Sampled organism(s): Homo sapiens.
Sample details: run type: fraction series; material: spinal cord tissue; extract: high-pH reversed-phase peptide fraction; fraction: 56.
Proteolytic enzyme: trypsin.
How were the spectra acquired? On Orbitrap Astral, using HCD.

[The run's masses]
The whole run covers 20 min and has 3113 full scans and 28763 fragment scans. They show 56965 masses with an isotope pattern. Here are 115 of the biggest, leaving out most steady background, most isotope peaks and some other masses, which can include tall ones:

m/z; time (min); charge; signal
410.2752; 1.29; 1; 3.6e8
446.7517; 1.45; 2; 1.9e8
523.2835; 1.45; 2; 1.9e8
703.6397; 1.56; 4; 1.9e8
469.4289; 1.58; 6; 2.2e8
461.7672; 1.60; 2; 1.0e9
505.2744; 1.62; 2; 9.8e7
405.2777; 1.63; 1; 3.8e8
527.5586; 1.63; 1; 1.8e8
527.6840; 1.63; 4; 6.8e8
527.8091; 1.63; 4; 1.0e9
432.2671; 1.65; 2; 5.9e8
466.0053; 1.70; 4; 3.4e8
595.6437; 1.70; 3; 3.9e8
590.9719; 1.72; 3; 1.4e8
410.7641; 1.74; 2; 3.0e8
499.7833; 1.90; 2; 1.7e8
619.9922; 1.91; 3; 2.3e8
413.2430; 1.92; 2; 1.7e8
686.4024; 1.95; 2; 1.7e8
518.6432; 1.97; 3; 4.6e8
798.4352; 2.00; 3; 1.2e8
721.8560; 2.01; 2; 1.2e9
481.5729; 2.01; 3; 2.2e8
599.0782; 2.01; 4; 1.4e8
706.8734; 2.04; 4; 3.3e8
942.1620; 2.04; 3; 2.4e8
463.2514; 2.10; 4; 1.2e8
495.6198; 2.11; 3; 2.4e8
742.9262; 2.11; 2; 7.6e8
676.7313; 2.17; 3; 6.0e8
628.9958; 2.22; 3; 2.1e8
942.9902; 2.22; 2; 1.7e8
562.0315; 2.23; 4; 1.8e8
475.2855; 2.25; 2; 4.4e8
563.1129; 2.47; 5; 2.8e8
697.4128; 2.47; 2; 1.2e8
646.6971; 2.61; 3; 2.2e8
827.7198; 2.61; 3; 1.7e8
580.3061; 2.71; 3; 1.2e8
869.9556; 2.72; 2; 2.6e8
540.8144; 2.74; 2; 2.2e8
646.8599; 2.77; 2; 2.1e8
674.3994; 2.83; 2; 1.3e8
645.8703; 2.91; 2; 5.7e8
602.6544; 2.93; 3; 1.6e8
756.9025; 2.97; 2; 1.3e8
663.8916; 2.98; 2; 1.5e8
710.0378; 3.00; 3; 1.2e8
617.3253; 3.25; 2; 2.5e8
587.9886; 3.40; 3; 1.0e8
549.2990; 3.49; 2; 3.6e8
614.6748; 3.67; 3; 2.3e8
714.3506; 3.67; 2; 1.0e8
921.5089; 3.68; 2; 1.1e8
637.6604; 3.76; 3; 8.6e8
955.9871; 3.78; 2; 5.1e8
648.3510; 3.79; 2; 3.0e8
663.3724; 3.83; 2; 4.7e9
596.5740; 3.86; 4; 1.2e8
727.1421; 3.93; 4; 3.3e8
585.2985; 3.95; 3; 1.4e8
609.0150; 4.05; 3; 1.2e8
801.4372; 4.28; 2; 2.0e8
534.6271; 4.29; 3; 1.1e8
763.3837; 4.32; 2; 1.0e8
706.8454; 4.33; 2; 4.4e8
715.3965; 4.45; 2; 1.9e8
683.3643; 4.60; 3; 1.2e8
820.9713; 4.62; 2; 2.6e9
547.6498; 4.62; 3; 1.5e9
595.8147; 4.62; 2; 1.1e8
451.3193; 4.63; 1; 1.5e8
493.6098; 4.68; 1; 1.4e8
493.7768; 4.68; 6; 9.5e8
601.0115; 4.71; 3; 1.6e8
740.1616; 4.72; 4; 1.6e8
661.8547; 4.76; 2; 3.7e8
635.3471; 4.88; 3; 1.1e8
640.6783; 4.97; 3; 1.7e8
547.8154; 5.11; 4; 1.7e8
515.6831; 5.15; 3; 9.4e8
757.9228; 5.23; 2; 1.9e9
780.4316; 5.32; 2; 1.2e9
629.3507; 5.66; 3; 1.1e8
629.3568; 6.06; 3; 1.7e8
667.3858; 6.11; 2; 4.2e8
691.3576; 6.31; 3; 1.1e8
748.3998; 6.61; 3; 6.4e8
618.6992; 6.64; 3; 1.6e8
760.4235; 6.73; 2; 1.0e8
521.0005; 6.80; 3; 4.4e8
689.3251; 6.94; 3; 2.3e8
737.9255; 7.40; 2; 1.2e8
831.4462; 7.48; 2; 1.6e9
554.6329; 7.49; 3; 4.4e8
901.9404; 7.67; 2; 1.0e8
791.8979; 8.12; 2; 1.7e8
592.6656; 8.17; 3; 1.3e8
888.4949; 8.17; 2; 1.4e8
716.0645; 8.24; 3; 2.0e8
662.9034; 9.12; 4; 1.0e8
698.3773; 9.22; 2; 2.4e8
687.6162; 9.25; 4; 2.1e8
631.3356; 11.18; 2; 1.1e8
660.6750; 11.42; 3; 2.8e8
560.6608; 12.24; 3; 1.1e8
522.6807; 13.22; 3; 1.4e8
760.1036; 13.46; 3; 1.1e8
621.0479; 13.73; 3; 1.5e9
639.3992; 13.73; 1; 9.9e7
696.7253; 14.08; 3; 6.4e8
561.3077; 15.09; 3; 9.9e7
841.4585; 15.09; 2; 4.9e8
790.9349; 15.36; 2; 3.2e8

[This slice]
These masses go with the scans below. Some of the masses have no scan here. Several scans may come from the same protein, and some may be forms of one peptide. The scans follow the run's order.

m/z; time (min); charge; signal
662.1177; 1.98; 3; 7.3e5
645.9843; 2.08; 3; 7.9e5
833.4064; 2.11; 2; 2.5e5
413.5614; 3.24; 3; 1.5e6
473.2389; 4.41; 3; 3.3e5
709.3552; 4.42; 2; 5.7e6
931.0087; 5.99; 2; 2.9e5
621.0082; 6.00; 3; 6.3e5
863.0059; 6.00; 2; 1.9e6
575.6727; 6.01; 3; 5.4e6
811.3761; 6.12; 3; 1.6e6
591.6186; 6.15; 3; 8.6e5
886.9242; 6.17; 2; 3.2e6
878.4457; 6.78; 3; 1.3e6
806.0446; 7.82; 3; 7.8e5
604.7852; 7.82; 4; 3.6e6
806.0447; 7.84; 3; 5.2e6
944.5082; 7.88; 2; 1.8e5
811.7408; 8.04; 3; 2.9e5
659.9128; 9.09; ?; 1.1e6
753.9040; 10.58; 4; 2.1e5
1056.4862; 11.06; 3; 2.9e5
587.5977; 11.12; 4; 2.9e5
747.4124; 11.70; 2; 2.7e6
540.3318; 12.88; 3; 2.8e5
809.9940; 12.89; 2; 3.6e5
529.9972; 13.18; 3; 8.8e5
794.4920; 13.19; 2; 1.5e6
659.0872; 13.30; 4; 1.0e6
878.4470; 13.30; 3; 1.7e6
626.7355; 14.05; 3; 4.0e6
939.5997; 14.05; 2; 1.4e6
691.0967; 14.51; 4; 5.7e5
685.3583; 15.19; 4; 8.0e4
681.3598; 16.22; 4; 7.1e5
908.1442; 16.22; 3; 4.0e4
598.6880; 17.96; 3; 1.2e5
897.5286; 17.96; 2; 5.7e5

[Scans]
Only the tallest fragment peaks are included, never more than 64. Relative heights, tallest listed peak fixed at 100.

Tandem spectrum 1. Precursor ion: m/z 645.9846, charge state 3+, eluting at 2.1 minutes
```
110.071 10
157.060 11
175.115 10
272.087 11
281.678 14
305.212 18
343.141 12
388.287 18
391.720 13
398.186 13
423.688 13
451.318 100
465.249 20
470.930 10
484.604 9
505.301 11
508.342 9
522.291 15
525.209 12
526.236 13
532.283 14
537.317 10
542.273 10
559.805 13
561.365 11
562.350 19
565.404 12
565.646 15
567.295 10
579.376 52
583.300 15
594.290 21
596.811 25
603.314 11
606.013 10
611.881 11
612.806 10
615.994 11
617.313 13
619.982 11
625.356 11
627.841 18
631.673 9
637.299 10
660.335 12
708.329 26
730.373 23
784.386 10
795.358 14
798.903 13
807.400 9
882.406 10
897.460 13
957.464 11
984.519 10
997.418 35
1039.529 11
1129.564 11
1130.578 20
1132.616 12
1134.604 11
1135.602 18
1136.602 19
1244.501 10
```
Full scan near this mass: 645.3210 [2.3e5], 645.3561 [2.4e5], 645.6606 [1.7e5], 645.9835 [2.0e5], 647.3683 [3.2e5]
Peptide matches: {"[+304.2071]-C[+57.0215]ENSSDC[+57.0215]SLQK[+304.2071]": 0.99}
Annotated peaks: y2-NH3++ 281.678, intact tag 305.212, y1+ 451.318, b1+ 465.249, y2-H2O+ 561.365, y2-NH3+ 562.350, y2+ 579.376, b2+ 594.290, b3+ 708.329, b4+ 795.358, b5+ 882.406, b6+ 997.418, b8+ 1244.501

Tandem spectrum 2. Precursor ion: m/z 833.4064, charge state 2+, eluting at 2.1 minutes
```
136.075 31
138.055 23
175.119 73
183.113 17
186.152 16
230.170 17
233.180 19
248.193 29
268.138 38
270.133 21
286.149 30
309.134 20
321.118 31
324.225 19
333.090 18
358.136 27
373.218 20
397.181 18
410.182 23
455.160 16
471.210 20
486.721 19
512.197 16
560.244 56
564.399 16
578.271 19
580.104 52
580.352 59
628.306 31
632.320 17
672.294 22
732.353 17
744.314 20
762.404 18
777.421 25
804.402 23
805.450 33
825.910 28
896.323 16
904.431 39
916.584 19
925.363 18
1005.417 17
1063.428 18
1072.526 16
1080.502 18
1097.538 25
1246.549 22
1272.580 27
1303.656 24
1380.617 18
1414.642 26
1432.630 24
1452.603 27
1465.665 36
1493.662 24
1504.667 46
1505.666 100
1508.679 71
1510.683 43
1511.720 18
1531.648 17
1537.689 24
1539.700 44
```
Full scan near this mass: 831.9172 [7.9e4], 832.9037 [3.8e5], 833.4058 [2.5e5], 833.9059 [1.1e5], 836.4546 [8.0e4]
Peptide matches: unknown

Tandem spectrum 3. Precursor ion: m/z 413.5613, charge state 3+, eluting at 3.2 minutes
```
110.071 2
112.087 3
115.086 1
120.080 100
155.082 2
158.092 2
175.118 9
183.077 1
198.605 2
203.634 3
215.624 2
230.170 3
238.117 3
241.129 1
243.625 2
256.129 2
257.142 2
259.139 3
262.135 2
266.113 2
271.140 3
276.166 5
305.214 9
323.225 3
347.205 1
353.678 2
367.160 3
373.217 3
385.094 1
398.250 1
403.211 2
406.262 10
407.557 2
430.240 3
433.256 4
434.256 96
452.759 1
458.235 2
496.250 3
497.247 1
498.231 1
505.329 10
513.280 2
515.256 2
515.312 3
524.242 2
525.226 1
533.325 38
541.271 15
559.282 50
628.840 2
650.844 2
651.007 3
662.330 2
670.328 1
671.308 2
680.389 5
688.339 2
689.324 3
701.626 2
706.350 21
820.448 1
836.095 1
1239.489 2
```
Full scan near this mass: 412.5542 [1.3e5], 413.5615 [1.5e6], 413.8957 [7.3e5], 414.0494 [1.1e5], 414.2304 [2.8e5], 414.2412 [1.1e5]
Peptide matches: {"[+304.2071]-EVFET[-18.0106]ATR": 0.85, "[+304.2071]-EVFE[-18.0106]TATR": 0.05}
Annotated peaks (best match): immonium R-NH3 112.087, immonium F 120.080, T[-18.0106]A internal 155.082, y1-NH3+ 158.092, y1+ 175.118, y4++ 215.624, T[-18.0106]AT-H2O internal 238.117, T[-18.0106]AT internal 256.129, y2-NH3+ 259.139, y5-H2O++ 271.140, y2+ 276.166, intact tag 305.214, y3+ 347.205, y6++ 353.678, y7++ 403.211, a1+ 406.262, p-H2O+++ 407.557, y4+ 430.240, b1+ 434.256, a2+ 505.329, b2-H2O+ 515.312, b2+ 533.325, y5-H2O+ 541.271, y5+ 559.282, b3+ 680.389, y6-H2O+ 688.339, y6-NH3+ 689.324, y6+ 706.350

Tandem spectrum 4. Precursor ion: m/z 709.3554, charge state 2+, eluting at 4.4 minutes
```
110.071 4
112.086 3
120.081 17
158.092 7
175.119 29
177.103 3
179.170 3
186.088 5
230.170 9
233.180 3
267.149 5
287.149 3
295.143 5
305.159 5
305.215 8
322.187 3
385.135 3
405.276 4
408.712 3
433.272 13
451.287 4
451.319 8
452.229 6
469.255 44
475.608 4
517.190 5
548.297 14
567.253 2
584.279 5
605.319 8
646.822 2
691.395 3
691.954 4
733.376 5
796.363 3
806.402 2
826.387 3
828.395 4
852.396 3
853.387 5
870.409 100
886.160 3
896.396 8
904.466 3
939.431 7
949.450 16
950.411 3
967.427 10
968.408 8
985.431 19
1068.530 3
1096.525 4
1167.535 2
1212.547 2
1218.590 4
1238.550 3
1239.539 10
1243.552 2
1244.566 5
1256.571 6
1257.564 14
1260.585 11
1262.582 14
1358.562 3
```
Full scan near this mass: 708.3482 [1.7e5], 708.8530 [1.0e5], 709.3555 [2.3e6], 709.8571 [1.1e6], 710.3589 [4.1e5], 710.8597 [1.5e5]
Peptide matches: {"[+304.2071]-QN[+0.9840]GQTDFFR": 0.99}
Annotated peaks: immonium R-NH3 112.086, immonium F 120.081, y1-NH3+ 158.092, y1+ 175.119, GQ internal 186.088, FF-CO internal 267.149, FF internal 295.143, y2-NH3+ 305.159, intact tag 305.215, y2+ 322.187, a1+ 405.276, b1+ 433.272, y3-NH3+ 452.229, y3+ 469.255, b2+ 548.297, y4-NH3+ 567.253, y4+ 584.279, b3+ 605.319, b4+ 733.376, y6-NH3+ 796.363, y7-H2O+ 852.396, y7-NH3+ 853.387, y7+ 870.409, b6+ 949.450, y8-H2O+ 967.427, y8-NH3+ 968.408, y8+ 985.431, a7+ 1068.530, b7+ 1096.525

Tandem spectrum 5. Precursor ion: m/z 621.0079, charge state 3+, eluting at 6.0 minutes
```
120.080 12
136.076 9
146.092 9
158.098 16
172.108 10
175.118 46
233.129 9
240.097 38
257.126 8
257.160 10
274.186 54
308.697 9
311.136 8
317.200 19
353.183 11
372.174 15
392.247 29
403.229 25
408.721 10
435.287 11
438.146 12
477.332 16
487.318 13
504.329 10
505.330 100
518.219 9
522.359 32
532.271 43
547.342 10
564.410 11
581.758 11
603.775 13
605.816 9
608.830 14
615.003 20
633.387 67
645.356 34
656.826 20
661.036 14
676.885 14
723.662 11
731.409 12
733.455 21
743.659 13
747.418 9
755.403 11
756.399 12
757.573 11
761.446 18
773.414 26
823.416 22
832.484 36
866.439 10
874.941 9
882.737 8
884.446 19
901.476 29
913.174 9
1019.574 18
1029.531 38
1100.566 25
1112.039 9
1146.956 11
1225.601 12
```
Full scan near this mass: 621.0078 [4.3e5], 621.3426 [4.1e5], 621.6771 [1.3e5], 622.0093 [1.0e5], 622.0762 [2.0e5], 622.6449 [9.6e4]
Peptide matches: {"[+304.2071]-SLQQAQQQLEEVR": 0.99}
Annotated peaks: y1+ 175.118, QQ internal 257.126, y2-NH3+ 257.160, y2+ 274.186, LEE internal 372.174, b1+ 392.247, y3+ 403.229, a2+ 477.332, b2-H2O+ 487.318, b2+ 505.330, y4+ 532.271, y10-H2O++ 605.816, p-H2O+++ 615.003, b3+ 633.387, y5+ 645.356, a4+ 733.455, y6-H2O+ 755.403, b4+ 761.446, y6+ 773.414, b5+ 832.484, y7-NH3+ 884.446, y7+ 901.476, y8+ 1029.531, y9+ 1100.566

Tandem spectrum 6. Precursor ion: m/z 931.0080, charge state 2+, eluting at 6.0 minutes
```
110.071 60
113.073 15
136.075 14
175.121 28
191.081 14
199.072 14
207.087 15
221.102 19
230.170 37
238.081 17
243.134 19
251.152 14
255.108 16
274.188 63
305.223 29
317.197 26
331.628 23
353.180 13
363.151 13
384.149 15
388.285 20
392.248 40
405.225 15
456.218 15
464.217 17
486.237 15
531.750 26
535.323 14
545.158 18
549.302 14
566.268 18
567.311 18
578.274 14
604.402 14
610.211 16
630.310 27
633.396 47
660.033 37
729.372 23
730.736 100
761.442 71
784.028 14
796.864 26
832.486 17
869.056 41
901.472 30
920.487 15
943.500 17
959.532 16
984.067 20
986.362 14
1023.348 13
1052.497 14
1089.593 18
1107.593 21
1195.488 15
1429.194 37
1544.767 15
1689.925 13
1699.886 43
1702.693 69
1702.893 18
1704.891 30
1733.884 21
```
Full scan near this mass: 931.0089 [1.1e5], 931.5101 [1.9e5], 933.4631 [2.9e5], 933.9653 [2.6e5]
Same neutral mass as scan 5, at another charge and at about the same time. Shared peaks include scan 5's b1+, b3+, b4+, b5+, y1+, y2+ and y7+.
Peptide matches: {"[+304.2071]-SLQQAQQQLEEVR": 0.99}
Annotated peaks: y1+ 175.121, y2+ 274.188, b1+ 392.248, b3+ 633.396, b4+ 761.442, b5+ 832.486, y7+ 901.472, b6-NH3+ 943.500

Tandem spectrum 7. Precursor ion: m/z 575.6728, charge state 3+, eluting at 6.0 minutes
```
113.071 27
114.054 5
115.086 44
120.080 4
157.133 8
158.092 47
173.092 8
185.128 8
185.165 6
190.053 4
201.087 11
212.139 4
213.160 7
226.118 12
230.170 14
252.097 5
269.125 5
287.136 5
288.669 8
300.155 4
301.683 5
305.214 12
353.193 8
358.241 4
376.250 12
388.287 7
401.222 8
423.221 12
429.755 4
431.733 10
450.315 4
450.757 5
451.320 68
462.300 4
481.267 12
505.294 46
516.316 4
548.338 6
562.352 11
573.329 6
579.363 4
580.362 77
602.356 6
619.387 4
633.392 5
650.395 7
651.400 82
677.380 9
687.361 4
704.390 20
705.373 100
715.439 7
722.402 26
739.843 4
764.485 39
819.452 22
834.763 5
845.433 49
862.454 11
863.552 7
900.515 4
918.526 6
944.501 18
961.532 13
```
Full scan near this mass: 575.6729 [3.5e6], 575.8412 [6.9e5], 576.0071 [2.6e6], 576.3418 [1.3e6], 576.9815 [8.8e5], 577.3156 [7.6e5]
Peptide matches: {"[+304.2071]-TNENVVLAEK[+304.2071]": 0.98}
Annotated peaks: intact tag 305.214, y1+ 451.320, y2-H2O+ 562.352, y2+ 580.362, y3-H2O+ 633.392, y3+ 651.400, y4+ 764.485, b5-NH3+ 845.433, b5+ 862.454, y5+ 863.552, b6-NH3+ 944.501, b6+ 961.532

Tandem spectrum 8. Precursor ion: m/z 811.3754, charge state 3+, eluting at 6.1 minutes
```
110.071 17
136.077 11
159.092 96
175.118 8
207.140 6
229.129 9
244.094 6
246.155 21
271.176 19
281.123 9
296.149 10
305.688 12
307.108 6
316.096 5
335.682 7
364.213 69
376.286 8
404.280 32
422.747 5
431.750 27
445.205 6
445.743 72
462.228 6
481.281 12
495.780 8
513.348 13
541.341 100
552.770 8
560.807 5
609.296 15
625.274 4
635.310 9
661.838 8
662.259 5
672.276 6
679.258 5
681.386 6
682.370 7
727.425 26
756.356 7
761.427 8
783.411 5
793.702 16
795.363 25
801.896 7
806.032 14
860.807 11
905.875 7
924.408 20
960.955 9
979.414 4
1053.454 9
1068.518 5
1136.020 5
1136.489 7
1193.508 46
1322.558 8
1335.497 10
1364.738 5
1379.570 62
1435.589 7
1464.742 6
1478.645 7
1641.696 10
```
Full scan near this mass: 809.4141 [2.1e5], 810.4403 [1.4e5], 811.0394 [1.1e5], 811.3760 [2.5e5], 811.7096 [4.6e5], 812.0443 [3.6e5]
Peptide matches: {"[+304.2071]-VHWYVGEGM[+15.9949]EEGEFSEAR": 0.99}
Annotated peaks: immonium H 110.071, immonium Y 136.077, immonium W 159.092, y1+ 175.118, y2-NH3+ 229.129, GEG internal 244.094, y2+ 246.155, b2++ 271.176, y5-H2O++ 296.149, b3++ 364.213, a1+ 376.286, b1+ 404.280, y4-NH3+ 445.205, b4++ 445.743, y4+ 462.228, a2+ 513.348, b2+ 541.341, y5+ 609.296, b3+ 727.425, y7+ 795.363, y8+ 924.408, y9+ 1053.454, y10-CH4SO+ 1136.489, y11-CH4SO+ 1193.508, y13-CH4SO+ 1379.570, y14-CH4SO+ 1478.645, y15-CH4SO+ 1641.696

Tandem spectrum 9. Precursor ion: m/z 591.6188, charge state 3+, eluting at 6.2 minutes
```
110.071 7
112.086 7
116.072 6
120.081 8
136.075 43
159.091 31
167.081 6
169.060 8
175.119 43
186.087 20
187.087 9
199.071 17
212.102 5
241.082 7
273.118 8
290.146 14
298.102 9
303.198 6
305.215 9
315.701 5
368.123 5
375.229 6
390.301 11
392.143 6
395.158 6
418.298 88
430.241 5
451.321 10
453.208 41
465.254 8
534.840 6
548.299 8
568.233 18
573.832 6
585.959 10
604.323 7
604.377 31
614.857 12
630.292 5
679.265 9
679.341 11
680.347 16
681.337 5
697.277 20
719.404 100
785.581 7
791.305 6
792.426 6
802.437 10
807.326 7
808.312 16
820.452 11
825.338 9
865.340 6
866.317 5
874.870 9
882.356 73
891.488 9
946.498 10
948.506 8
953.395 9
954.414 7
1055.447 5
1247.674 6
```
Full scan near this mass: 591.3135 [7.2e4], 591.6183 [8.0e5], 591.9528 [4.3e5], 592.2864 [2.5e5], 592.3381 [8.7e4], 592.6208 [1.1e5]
Peptide matches: {"[+304.2071]-LWDTAGQEDYDR": 0.99}
Annotated peaks: immonium R-NH3 112.086, immonium Y 136.075, immonium W 159.091, y1+ 175.119, GQ internal 186.087, y2-NH3+ 273.118, y2+ 290.146, intact tag 305.215, a1+ 390.301, b1+ 418.298, y3+ 453.208, y4+ 568.233, b2+ 604.377, y5-H2O+ 679.265, y5+ 697.277, b3+ 719.404, b4-H2O+ 802.437, y6-H2O+ 807.326, y6-NH3+ 808.312, b4+ 820.452, y6+ 825.338, y7+ 882.356, b5+ 891.488, b6+ 948.506, y8+ 953.395

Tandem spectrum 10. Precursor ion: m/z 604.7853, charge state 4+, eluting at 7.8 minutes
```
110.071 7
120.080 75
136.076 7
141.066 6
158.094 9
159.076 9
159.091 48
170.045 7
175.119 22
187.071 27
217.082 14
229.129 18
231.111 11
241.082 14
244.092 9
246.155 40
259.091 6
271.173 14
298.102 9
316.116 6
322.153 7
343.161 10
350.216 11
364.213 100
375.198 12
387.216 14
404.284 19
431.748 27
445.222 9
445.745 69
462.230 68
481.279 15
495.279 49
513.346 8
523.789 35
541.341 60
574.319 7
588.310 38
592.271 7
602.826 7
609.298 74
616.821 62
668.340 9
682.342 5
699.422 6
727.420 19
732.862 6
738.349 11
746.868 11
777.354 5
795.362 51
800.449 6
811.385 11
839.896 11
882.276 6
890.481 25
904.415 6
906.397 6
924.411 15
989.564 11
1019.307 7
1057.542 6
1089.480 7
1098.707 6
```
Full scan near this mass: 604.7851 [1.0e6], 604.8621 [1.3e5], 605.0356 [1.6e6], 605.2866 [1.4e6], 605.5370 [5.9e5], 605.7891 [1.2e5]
Compared with scan 8, this peptide measures about 15.99 Da lighter. Recurring here: scan 8's b3++, b4++, y1+, y2+, y4+, y5+, y7+ and y8+.
Peptide matches: {"[+304.2071]-VHWYVGEGMEEGEFSEAR": 0.99}
Annotated peaks: immonium H 110.071, immonium F 120.080, immonium Y 136.076, y1-NH3+ 158.094, GE-CO internal 159.076, immonium W 159.091, y1+ 175.119, GE internal 187.071, SE internal 217.082, y2-NH3+ 229.129, EE-H2O internal 241.082, GEG internal 244.092, y2+ 246.155, EE internal 259.091, b2++ 271.173, EEG-H2O internal 298.102, EEG internal 316.116, VGEG internal 343.161, b3++ 364.213, y3+ 375.198, b1+ 404.284, b4++ 445.745, y4+ 462.230, b5++ 495.279, a2+ 513.346, b6++ 523.789, b2+ 541.341, b7++ 588.310, y5-NH3+ 592.271, y5+ 609.298, b8++ 616.821, b9++ 682.342, a3+ 699.422, b3+ 727.420, b10++ 746.868, y7-H2O+ 777.354, y7+ 795.362, b11++ 811.385, b12++ 839.896, b4+ 890.481, b13++ 904.415, y8-H2O+ 906.397, y8+ 924.411

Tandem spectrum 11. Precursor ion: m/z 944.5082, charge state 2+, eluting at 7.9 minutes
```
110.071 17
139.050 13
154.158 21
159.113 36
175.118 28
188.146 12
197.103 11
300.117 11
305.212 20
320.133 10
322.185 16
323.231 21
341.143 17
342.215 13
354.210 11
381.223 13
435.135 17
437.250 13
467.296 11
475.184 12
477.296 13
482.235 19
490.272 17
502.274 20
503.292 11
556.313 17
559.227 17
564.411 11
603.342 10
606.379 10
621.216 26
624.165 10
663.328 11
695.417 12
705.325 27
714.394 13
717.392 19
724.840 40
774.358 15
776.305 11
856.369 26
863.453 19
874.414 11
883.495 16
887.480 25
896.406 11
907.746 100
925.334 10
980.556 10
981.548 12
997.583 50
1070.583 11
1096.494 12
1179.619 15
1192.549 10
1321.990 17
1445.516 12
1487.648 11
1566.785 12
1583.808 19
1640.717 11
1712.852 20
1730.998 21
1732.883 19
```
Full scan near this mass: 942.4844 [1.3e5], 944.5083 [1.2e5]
Peptide matches: {"[+304.2071]-DNEEVPGGGIITGIGR": 0.75}
Annotated peaks: y1+ 175.118, intact tag 305.212, y5+ 503.292, b3+ 663.328, b4-H2O+ 774.358, b5-NH3+ 874.414, y10-NH3+ 883.495, y11-NH3+ 980.556, y11+ 997.583

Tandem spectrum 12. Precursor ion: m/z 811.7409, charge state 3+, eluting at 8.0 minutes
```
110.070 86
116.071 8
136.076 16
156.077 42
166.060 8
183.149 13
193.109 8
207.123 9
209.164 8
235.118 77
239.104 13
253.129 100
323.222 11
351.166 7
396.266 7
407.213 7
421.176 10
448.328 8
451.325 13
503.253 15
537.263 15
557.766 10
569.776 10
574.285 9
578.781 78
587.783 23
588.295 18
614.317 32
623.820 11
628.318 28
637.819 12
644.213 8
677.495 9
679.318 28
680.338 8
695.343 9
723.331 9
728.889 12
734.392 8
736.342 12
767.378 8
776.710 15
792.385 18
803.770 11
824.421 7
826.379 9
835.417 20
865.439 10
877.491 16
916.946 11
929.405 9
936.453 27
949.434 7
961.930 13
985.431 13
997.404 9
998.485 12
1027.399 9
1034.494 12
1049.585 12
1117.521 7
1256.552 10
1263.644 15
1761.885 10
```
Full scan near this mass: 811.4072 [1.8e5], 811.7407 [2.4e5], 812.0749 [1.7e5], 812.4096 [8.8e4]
Peptide matches: not identified

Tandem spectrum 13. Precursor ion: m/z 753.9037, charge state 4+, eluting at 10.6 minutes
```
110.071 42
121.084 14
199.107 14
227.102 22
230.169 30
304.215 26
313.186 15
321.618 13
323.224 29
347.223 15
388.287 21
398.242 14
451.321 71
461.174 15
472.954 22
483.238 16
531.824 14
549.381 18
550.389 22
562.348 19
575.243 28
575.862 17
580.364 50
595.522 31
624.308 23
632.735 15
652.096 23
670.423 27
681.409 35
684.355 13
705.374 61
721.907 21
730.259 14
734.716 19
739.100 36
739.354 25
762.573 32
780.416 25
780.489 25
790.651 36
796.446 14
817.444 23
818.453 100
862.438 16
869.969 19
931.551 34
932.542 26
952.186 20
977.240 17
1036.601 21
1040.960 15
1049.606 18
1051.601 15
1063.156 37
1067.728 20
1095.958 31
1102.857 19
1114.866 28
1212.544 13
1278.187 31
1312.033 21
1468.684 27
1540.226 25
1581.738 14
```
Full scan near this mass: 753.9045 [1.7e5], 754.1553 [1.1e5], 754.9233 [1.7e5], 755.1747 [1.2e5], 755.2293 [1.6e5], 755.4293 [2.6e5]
Peptide matches: {"[+304.2071]-SSPELLPSGVTDENEVTTAVTEK[+304.2071] via the M+1 peak": 0.90}
Annotated peaks: y1+ 451.321, y2-H2O+ 562.348, y2+ 580.364, y3+ 681.409, b4+ 705.374, y4+ 780.489, b5+ 818.453, y13-NH3++ 862.438, b6+ 931.551, y7-NH3+ 1036.601

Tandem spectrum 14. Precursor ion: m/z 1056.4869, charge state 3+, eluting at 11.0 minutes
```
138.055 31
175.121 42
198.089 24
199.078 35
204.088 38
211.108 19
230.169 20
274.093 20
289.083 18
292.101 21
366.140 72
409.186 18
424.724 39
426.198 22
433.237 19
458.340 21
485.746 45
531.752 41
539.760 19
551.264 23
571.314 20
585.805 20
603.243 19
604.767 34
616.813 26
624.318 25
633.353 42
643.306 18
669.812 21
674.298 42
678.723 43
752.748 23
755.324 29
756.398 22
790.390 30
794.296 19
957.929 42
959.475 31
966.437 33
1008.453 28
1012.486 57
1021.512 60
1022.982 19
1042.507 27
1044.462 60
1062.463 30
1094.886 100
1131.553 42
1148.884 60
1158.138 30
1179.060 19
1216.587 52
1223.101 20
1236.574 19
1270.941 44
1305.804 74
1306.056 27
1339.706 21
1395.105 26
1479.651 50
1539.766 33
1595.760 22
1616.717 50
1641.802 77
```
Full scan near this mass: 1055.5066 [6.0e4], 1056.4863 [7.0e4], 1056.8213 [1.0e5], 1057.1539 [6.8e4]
Peptide matches: {"[+304.2071]-EAQNTC[+57.0215]AM[+15.9949]LTTFNEIDMSNIQEMR": 0.90}
Annotated peaks: y1+ 175.121, b3+ 633.353, y11-H2O++ 674.298, y6+ 790.390, y8+ 1008.453, y10+ 1236.574, y12+ 1479.651

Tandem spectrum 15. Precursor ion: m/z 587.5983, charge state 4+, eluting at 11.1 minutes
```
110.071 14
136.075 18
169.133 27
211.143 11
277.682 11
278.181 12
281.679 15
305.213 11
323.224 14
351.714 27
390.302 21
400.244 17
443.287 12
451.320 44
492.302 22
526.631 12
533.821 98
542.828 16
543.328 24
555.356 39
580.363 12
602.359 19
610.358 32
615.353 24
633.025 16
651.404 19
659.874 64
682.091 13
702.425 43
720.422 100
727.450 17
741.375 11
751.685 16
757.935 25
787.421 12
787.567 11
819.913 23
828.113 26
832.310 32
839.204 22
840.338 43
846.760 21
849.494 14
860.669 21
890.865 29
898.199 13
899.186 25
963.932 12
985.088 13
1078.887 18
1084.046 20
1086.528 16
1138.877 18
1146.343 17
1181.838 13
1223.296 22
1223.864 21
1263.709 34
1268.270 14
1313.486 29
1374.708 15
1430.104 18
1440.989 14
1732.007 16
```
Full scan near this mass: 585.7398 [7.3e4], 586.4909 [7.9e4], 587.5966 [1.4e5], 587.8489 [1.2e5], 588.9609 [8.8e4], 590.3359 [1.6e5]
Peptide matches: {"[+304.2071]-IHFPLATYAPVIS[-18.0106]AEK[+304.2071]": 0.90}
Annotated peaks: immonium H 110.071, immonium Y 136.075, PL internal 211.143, b2++ 278.181, y2-H2O++ 281.679, intact tag 305.213, b3++ 351.714, a1+ 390.302, b4++ 400.244, y1+ 451.320, b6++ 492.302, b7-H2O++ 533.821, b7++ 542.828, b2+ 555.356, y2+ 580.363, b8-H2O++ 615.353, y3+ 651.404, b9++ 659.874, b3+ 702.425, y4+ 720.422, b11++ 757.935, y9+ 1263.709

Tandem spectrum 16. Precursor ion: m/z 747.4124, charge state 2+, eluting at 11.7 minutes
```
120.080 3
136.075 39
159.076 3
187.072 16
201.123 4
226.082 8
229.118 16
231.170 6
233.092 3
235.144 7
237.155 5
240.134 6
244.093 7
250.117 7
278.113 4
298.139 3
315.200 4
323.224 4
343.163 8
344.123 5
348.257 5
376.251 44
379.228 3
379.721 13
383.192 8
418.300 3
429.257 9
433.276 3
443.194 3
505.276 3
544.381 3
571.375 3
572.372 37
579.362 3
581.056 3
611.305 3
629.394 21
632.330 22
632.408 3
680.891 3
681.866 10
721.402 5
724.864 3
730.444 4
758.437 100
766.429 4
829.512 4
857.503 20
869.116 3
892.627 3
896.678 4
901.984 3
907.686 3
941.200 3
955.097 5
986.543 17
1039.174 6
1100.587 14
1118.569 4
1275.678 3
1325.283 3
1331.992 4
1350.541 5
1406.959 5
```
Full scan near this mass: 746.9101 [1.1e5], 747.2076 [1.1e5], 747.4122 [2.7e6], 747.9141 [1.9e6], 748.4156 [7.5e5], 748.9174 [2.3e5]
Peptide matches: {"[+304.2071]-APVGEVENYVI": 0.99}
Annotated peaks: immonium Y 136.075, GE-CO internal 159.076, GE internal 187.072, EV-CO internal 201.123, EN-H2O internal 226.082, EV internal 229.118, y2+ 231.170, EN internal 244.093, NY-CO internal 250.117, NY internal 278.113, VEN internal 343.163, a1+ 348.257, b1+ 376.251, PVGE internal 383.192, a3+ 544.381, b3+ 572.372, PVGEVE internal 611.305, b4+ 629.394, a5+ 730.444, b5+ 758.437, a6+ 829.512, b6+ 857.503, b7+ 986.543, b8+ 1100.587, y10+ 1118.569

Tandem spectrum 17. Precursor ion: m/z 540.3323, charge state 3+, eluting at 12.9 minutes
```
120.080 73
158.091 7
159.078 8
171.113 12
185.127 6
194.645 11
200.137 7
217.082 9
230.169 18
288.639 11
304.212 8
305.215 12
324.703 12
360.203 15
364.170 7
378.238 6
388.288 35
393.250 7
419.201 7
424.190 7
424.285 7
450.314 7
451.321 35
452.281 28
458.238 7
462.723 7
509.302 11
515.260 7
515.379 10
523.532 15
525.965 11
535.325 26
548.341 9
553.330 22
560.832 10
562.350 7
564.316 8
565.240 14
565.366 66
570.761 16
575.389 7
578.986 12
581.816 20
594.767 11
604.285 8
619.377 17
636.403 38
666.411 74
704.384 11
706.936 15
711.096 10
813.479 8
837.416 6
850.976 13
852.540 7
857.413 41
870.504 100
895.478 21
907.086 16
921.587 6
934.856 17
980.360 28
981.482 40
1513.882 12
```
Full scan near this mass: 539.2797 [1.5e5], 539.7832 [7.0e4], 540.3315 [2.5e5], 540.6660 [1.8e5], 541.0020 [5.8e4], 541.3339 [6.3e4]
Peptide matches: {"[+304.2071]-FTLFGIANK[+304.2071]": 0.99}
Annotated peaks: immonium F 120.080, GI internal 171.113, IA internal 185.127, intact tag 305.215, a1+ 424.285, y1+ 451.321, b1+ 452.281, b2-H2O+ 535.325, y2-NH3+ 548.341, b2+ 553.330, y2+ 565.366, y3-NH3+ 619.377, y3+ 636.403, b3+ 666.411, b4+ 813.479, b5+ 870.504

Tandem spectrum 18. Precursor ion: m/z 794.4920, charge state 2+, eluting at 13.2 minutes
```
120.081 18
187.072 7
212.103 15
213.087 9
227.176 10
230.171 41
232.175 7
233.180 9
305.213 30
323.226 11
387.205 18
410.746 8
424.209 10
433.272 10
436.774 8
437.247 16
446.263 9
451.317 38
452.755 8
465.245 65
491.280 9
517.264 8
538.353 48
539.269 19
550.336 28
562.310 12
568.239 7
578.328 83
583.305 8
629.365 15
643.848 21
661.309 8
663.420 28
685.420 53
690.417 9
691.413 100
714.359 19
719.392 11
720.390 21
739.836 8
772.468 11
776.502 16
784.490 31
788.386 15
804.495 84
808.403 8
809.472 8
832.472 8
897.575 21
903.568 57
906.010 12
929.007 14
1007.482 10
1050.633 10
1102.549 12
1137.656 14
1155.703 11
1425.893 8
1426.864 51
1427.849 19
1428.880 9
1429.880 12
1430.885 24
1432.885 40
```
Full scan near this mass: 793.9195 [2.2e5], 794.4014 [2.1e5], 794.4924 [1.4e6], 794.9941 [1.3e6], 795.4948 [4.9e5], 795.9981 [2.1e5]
Peptide matches: {"[+304.2071]-C[+57.0215]LLIVFSK[+304.2071]": 0.99}
Annotated peaks: immonium F 120.081, LL internal 227.176, intact tag 305.213, a1+ 437.247, y1+ 451.317, b1+ 465.245, y2+ 538.353, a2+ 550.336, b2+ 578.328, a3+ 663.420, y3+ 685.420, b3+ 691.413, a4+ 776.502, y4+ 784.490, b4+ 804.495, y5+ 897.575, b5+ 903.568, b6+ 1050.633, b7+ 1137.656

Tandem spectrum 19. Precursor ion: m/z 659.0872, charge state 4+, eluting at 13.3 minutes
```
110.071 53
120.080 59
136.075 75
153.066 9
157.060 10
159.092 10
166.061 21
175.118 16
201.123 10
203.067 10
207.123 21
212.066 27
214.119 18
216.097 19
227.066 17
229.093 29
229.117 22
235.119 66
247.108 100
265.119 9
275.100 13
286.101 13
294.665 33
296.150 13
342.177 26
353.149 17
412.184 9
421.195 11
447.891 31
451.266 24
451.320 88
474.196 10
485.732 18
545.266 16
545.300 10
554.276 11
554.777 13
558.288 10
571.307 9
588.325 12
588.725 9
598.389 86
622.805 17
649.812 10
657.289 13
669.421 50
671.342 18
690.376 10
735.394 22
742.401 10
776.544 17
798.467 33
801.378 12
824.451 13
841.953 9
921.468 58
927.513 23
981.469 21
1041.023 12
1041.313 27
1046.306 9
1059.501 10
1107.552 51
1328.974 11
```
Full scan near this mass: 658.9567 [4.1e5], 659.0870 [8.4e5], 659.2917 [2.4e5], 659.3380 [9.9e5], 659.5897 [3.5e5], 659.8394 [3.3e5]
Peptide matches: {"NNLSFIETSALDSTNVEEAFK[+304.2071]": 0.90}
Annotated peaks: immonium F 120.080, b2-NH3+ 212.066, b2+ 229.093, b3+ 342.177, b4-NH3+ 412.184, y1+ 451.320, y2+ 598.389, y3+ 669.421, y4+ 798.467, b7-NH3+ 801.378, y5+ 927.513, b10-H2O+ 1059.501

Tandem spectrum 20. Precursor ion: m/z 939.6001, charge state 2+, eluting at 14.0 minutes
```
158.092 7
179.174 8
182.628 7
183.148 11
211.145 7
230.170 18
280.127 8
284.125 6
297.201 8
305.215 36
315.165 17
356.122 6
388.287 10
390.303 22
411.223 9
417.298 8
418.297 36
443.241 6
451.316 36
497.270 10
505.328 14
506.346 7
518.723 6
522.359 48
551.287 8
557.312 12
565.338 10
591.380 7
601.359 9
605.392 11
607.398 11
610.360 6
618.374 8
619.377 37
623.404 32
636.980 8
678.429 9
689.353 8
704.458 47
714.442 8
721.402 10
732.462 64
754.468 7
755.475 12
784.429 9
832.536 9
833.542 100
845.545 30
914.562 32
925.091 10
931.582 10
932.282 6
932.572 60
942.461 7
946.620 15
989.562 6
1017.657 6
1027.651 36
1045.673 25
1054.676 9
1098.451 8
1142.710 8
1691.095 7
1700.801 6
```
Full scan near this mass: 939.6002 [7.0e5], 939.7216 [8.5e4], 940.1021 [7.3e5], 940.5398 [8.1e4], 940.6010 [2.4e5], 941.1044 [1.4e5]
Peptide matches: {"[+304.2071]-ISNILSLPITAK[+304.2071]": 0.99}
Annotated peaks: LP-CO internal 183.148, LP internal 211.145, intact tag 305.215, SNI internal 315.165, a1+ 390.303, b1+ 418.297, y1+ 451.316, b2+ 505.328, y2+ 522.359, a3+ 591.380, b3-H2O+ 601.359, y3-H2O+ 605.392, b3+ 619.377, y3+ 623.404, y10-H2O++ 678.429, a4+ 704.458, b4-H2O+ 714.442, b4+ 732.462, y5+ 833.542, b5+ 845.545, b6-H2O+ 914.562, b6+ 932.572, y6+ 946.620, a7+ 1017.657, b7-H2O+ 1027.651, b7+ 1045.673, b8+ 1142.710

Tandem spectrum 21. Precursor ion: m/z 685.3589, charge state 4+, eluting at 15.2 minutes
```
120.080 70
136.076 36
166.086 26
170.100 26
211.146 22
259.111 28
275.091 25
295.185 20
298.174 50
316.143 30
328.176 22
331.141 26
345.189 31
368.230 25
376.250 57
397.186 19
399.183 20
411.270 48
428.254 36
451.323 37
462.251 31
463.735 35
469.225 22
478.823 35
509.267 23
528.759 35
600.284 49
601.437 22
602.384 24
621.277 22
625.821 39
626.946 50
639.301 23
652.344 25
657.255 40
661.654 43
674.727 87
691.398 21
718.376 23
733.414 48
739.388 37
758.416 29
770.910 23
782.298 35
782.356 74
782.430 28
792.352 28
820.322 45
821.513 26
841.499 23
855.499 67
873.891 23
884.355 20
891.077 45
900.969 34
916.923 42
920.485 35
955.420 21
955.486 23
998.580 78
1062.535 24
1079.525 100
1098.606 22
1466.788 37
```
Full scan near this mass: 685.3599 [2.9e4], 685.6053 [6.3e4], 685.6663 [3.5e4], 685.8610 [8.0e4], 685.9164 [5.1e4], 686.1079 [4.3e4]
Peptide matches: {"[+304.2071]-APPWVPAM[+15.9949]GFTLAPSLGC[+57.0215]FVGSR": 0.60}
Annotated peaks: immonium F 120.080, b1+ 376.250, y7+ 782.356, b5+ 855.499, y10+ 1079.525

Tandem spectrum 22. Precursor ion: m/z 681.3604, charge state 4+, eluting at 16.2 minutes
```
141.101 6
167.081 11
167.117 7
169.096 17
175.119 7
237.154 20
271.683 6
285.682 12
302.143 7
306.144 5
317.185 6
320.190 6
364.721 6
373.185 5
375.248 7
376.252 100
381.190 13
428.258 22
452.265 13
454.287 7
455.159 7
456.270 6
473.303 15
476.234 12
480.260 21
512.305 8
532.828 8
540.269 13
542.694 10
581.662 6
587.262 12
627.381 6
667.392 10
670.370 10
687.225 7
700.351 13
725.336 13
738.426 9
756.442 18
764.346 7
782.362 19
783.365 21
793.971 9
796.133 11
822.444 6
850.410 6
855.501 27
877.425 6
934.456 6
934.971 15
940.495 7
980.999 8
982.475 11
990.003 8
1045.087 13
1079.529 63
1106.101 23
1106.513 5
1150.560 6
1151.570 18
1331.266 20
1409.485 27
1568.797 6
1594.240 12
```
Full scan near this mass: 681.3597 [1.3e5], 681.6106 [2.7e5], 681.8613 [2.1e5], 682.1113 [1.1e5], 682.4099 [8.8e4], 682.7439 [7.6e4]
Peptide matches: {"[+304.2071]-APPWVPAMGFTLAPSLGC[+57.0215]FVGSR": 0.99}
Annotated peaks: y1+ 175.119, y3-NH3+ 302.143, GFT internal 306.144, b1+ 376.252, PPW internal 381.190, b2+ 473.303, PPWV internal 480.260, y10++ 540.269, y6+ 725.336, b4-H2O+ 738.426, b4+ 756.442, y7-H2O+ 764.346, y7+ 782.362, y16++ 850.410, b5+ 855.501, y8-H2O+ 877.425, y18++ 934.456, y9+ 982.475, y10+ 1079.529, y11+ 1150.560, y15+ 1568.797

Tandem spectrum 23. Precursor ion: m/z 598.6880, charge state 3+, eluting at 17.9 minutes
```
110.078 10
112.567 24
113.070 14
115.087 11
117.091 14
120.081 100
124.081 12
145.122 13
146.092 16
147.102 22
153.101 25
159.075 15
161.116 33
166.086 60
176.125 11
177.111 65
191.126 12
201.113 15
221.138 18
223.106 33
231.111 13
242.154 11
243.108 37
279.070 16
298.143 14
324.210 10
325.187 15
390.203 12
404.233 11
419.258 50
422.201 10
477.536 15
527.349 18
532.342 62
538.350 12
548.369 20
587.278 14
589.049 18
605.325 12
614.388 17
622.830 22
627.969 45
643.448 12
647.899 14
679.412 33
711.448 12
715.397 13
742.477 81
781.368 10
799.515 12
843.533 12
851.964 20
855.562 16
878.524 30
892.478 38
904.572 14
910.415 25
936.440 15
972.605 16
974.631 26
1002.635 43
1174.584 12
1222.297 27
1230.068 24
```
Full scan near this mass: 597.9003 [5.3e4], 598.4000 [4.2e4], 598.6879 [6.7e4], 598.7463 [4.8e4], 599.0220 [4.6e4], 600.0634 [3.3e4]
Peptide matches: {"[+304.2071]-NIPLLFLQNITGF": 0.99}
Annotated peaks: immonium F 120.081, y1+ 166.086, y2+ 223.106, b1+ 419.258, b2+ 532.342, b4+ 742.477, b5+ 855.562, a6+ 974.631, b6+ 1002.635

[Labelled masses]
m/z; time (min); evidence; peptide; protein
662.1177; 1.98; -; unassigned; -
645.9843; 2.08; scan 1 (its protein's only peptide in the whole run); [+304.2071]-C[+57.0215]ENSSDC[+57.0215]SLQK[+304.2071]; BTBD8 (rests on one peptide)
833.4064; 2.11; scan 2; unassigned; -
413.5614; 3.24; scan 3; [+304.2071]-EVFET[-18.0106]ATR (site uncertain); RHOB
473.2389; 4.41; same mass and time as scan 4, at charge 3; [+304.2071]-QN[+0.9840]GQTDFFR; TNR
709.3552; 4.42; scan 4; [+304.2071]-QN[+0.9840]GQTDFFR; TNR
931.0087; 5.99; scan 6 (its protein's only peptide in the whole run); [+304.2071]-SLQQAQQQLEEVR; DEF6 (rests on one peptide)
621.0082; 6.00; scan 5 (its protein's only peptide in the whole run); [+304.2071]-SLQQAQQQLEEVR; DEF6 (rests on one peptide)
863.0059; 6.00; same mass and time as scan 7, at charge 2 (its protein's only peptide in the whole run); [+304.2071]-TNENVVLAEK[+304.2071]; FBXL13 (rests on one peptide)
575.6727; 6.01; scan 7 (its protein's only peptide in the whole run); [+304.2071]-TNENVVLAEK[+304.2071]; FBXL13 (rests on one peptide)
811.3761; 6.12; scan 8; [+304.2071]-VHWYVGEGM[+15.9949]EEGEFSEAR; TUBA1A (or a close relative)
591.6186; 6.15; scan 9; [+304.2071]-LWDTAGQEDYDR; RHOB (or a close relative)
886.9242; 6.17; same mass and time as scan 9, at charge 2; [+304.2071]-LWDTAGQEDYDR; RHOB (or a close relative)
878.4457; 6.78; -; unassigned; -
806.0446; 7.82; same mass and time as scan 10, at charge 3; [+304.2071]-VHWYVGEGMEEGEFSEAR; TUBA1A (or a close relative)
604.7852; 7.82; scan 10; [+304.2071]-VHWYVGEGMEEGEFSEAR; TUBA1A (or a close relative)
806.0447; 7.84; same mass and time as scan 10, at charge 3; [+304.2071]-VHWYVGEGMEEGEFSEAR; TUBA1A (or a close relative)
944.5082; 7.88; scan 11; [+304.2071]-DNEEVPGGGIITGIGR (uncertain); MCCC2, if the peptide is right
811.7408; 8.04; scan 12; unassigned; -
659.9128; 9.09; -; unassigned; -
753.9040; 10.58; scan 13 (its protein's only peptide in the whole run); [+304.2071]-SSPELLPSGVTDENEVTTAVTEK[+304.2071] via the M+1 peak; EPS15 (rests on one peptide)
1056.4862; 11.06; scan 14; [+304.2071]-EAQNTC[+57.0215]AM[+15.9949]LTTFNEIDMSNIQEMR; DLST
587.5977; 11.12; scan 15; [+304.2071]-IHFPLATYAPVIS[-18.0106]AEK[+304.2071]; TUBA1A (or a close relative)
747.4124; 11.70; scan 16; [+304.2071]-APVGEVENYVI; TNR
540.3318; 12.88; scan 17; [+304.2071]-FTLFGIANK[+304.2071]; TNXB
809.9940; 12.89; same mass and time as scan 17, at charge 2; [+304.2071]-FTLFGIANK[+304.2071]; TNXB
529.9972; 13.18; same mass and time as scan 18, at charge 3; [+304.2071]-C[+57.0215]LLIVFSK[+304.2071]; RHOB (or a close relative)
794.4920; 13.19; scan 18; [+304.2071]-C[+57.0215]LLIVFSK[+304.2071]; RHOB (or a close relative)
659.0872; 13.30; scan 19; NNLSFIETSALDSTNVEEAFK[+304.2071]; RAB11B
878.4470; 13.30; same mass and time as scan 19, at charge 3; NNLSFIETSALDSTNVEEAFK[+304.2071]; RAB11B
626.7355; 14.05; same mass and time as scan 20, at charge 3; [+304.2071]-ISNILSLPITAK[+304.2071]; TNR
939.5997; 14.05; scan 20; [+304.2071]-ISNILSLPITAK[+304.2071]; TNR
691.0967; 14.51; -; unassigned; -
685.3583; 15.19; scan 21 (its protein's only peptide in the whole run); [+304.2071]-APPWVPAM[+15.9949]GFTLAPSLGC[+57.0215]FVGSR (uncertain); TSPO, if the peptide is right (rests on one peptide)
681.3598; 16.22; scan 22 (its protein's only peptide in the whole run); [+304.2071]-APPWVPAMGFTLAPSLGC[+57.0215]FVGSR; TSPO (rests on one peptide)
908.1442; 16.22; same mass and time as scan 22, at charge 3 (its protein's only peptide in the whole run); [+304.2071]-APPWVPAMGFTLAPSLGC[+57.0215]FVGSR; TSPO (rests on one peptide)
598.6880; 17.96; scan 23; [+304.2071]-NIPLLFLQNITGF; MCCC2
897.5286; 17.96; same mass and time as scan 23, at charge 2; [+304.2071]-NIPLLFLQNITGF; MCCC2

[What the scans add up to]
- Scans 3, 9 and 18: 3 peptides of Rho-related GTP-binding protein RhoB (RHOB, P62745). These scans cover residues 20-27, 57-68 and 169-176 of its 196 residues. 2 of the peptides could also come from a close relative.
- Scans 4, 16 and 20: 3 peptides of Tenascin-R (TNR, Q92752). These scans cover residues 399-410, 975-985 and 1184-1192 of its 1358 residues.
- Scans 8, 10 and 15: 2 peptides of Tubulin alpha-1A chain (TUBA1A, Q71U36). These scans cover residues 265-280 and 405-422 of its 451 residues. Each could also come from a close relative.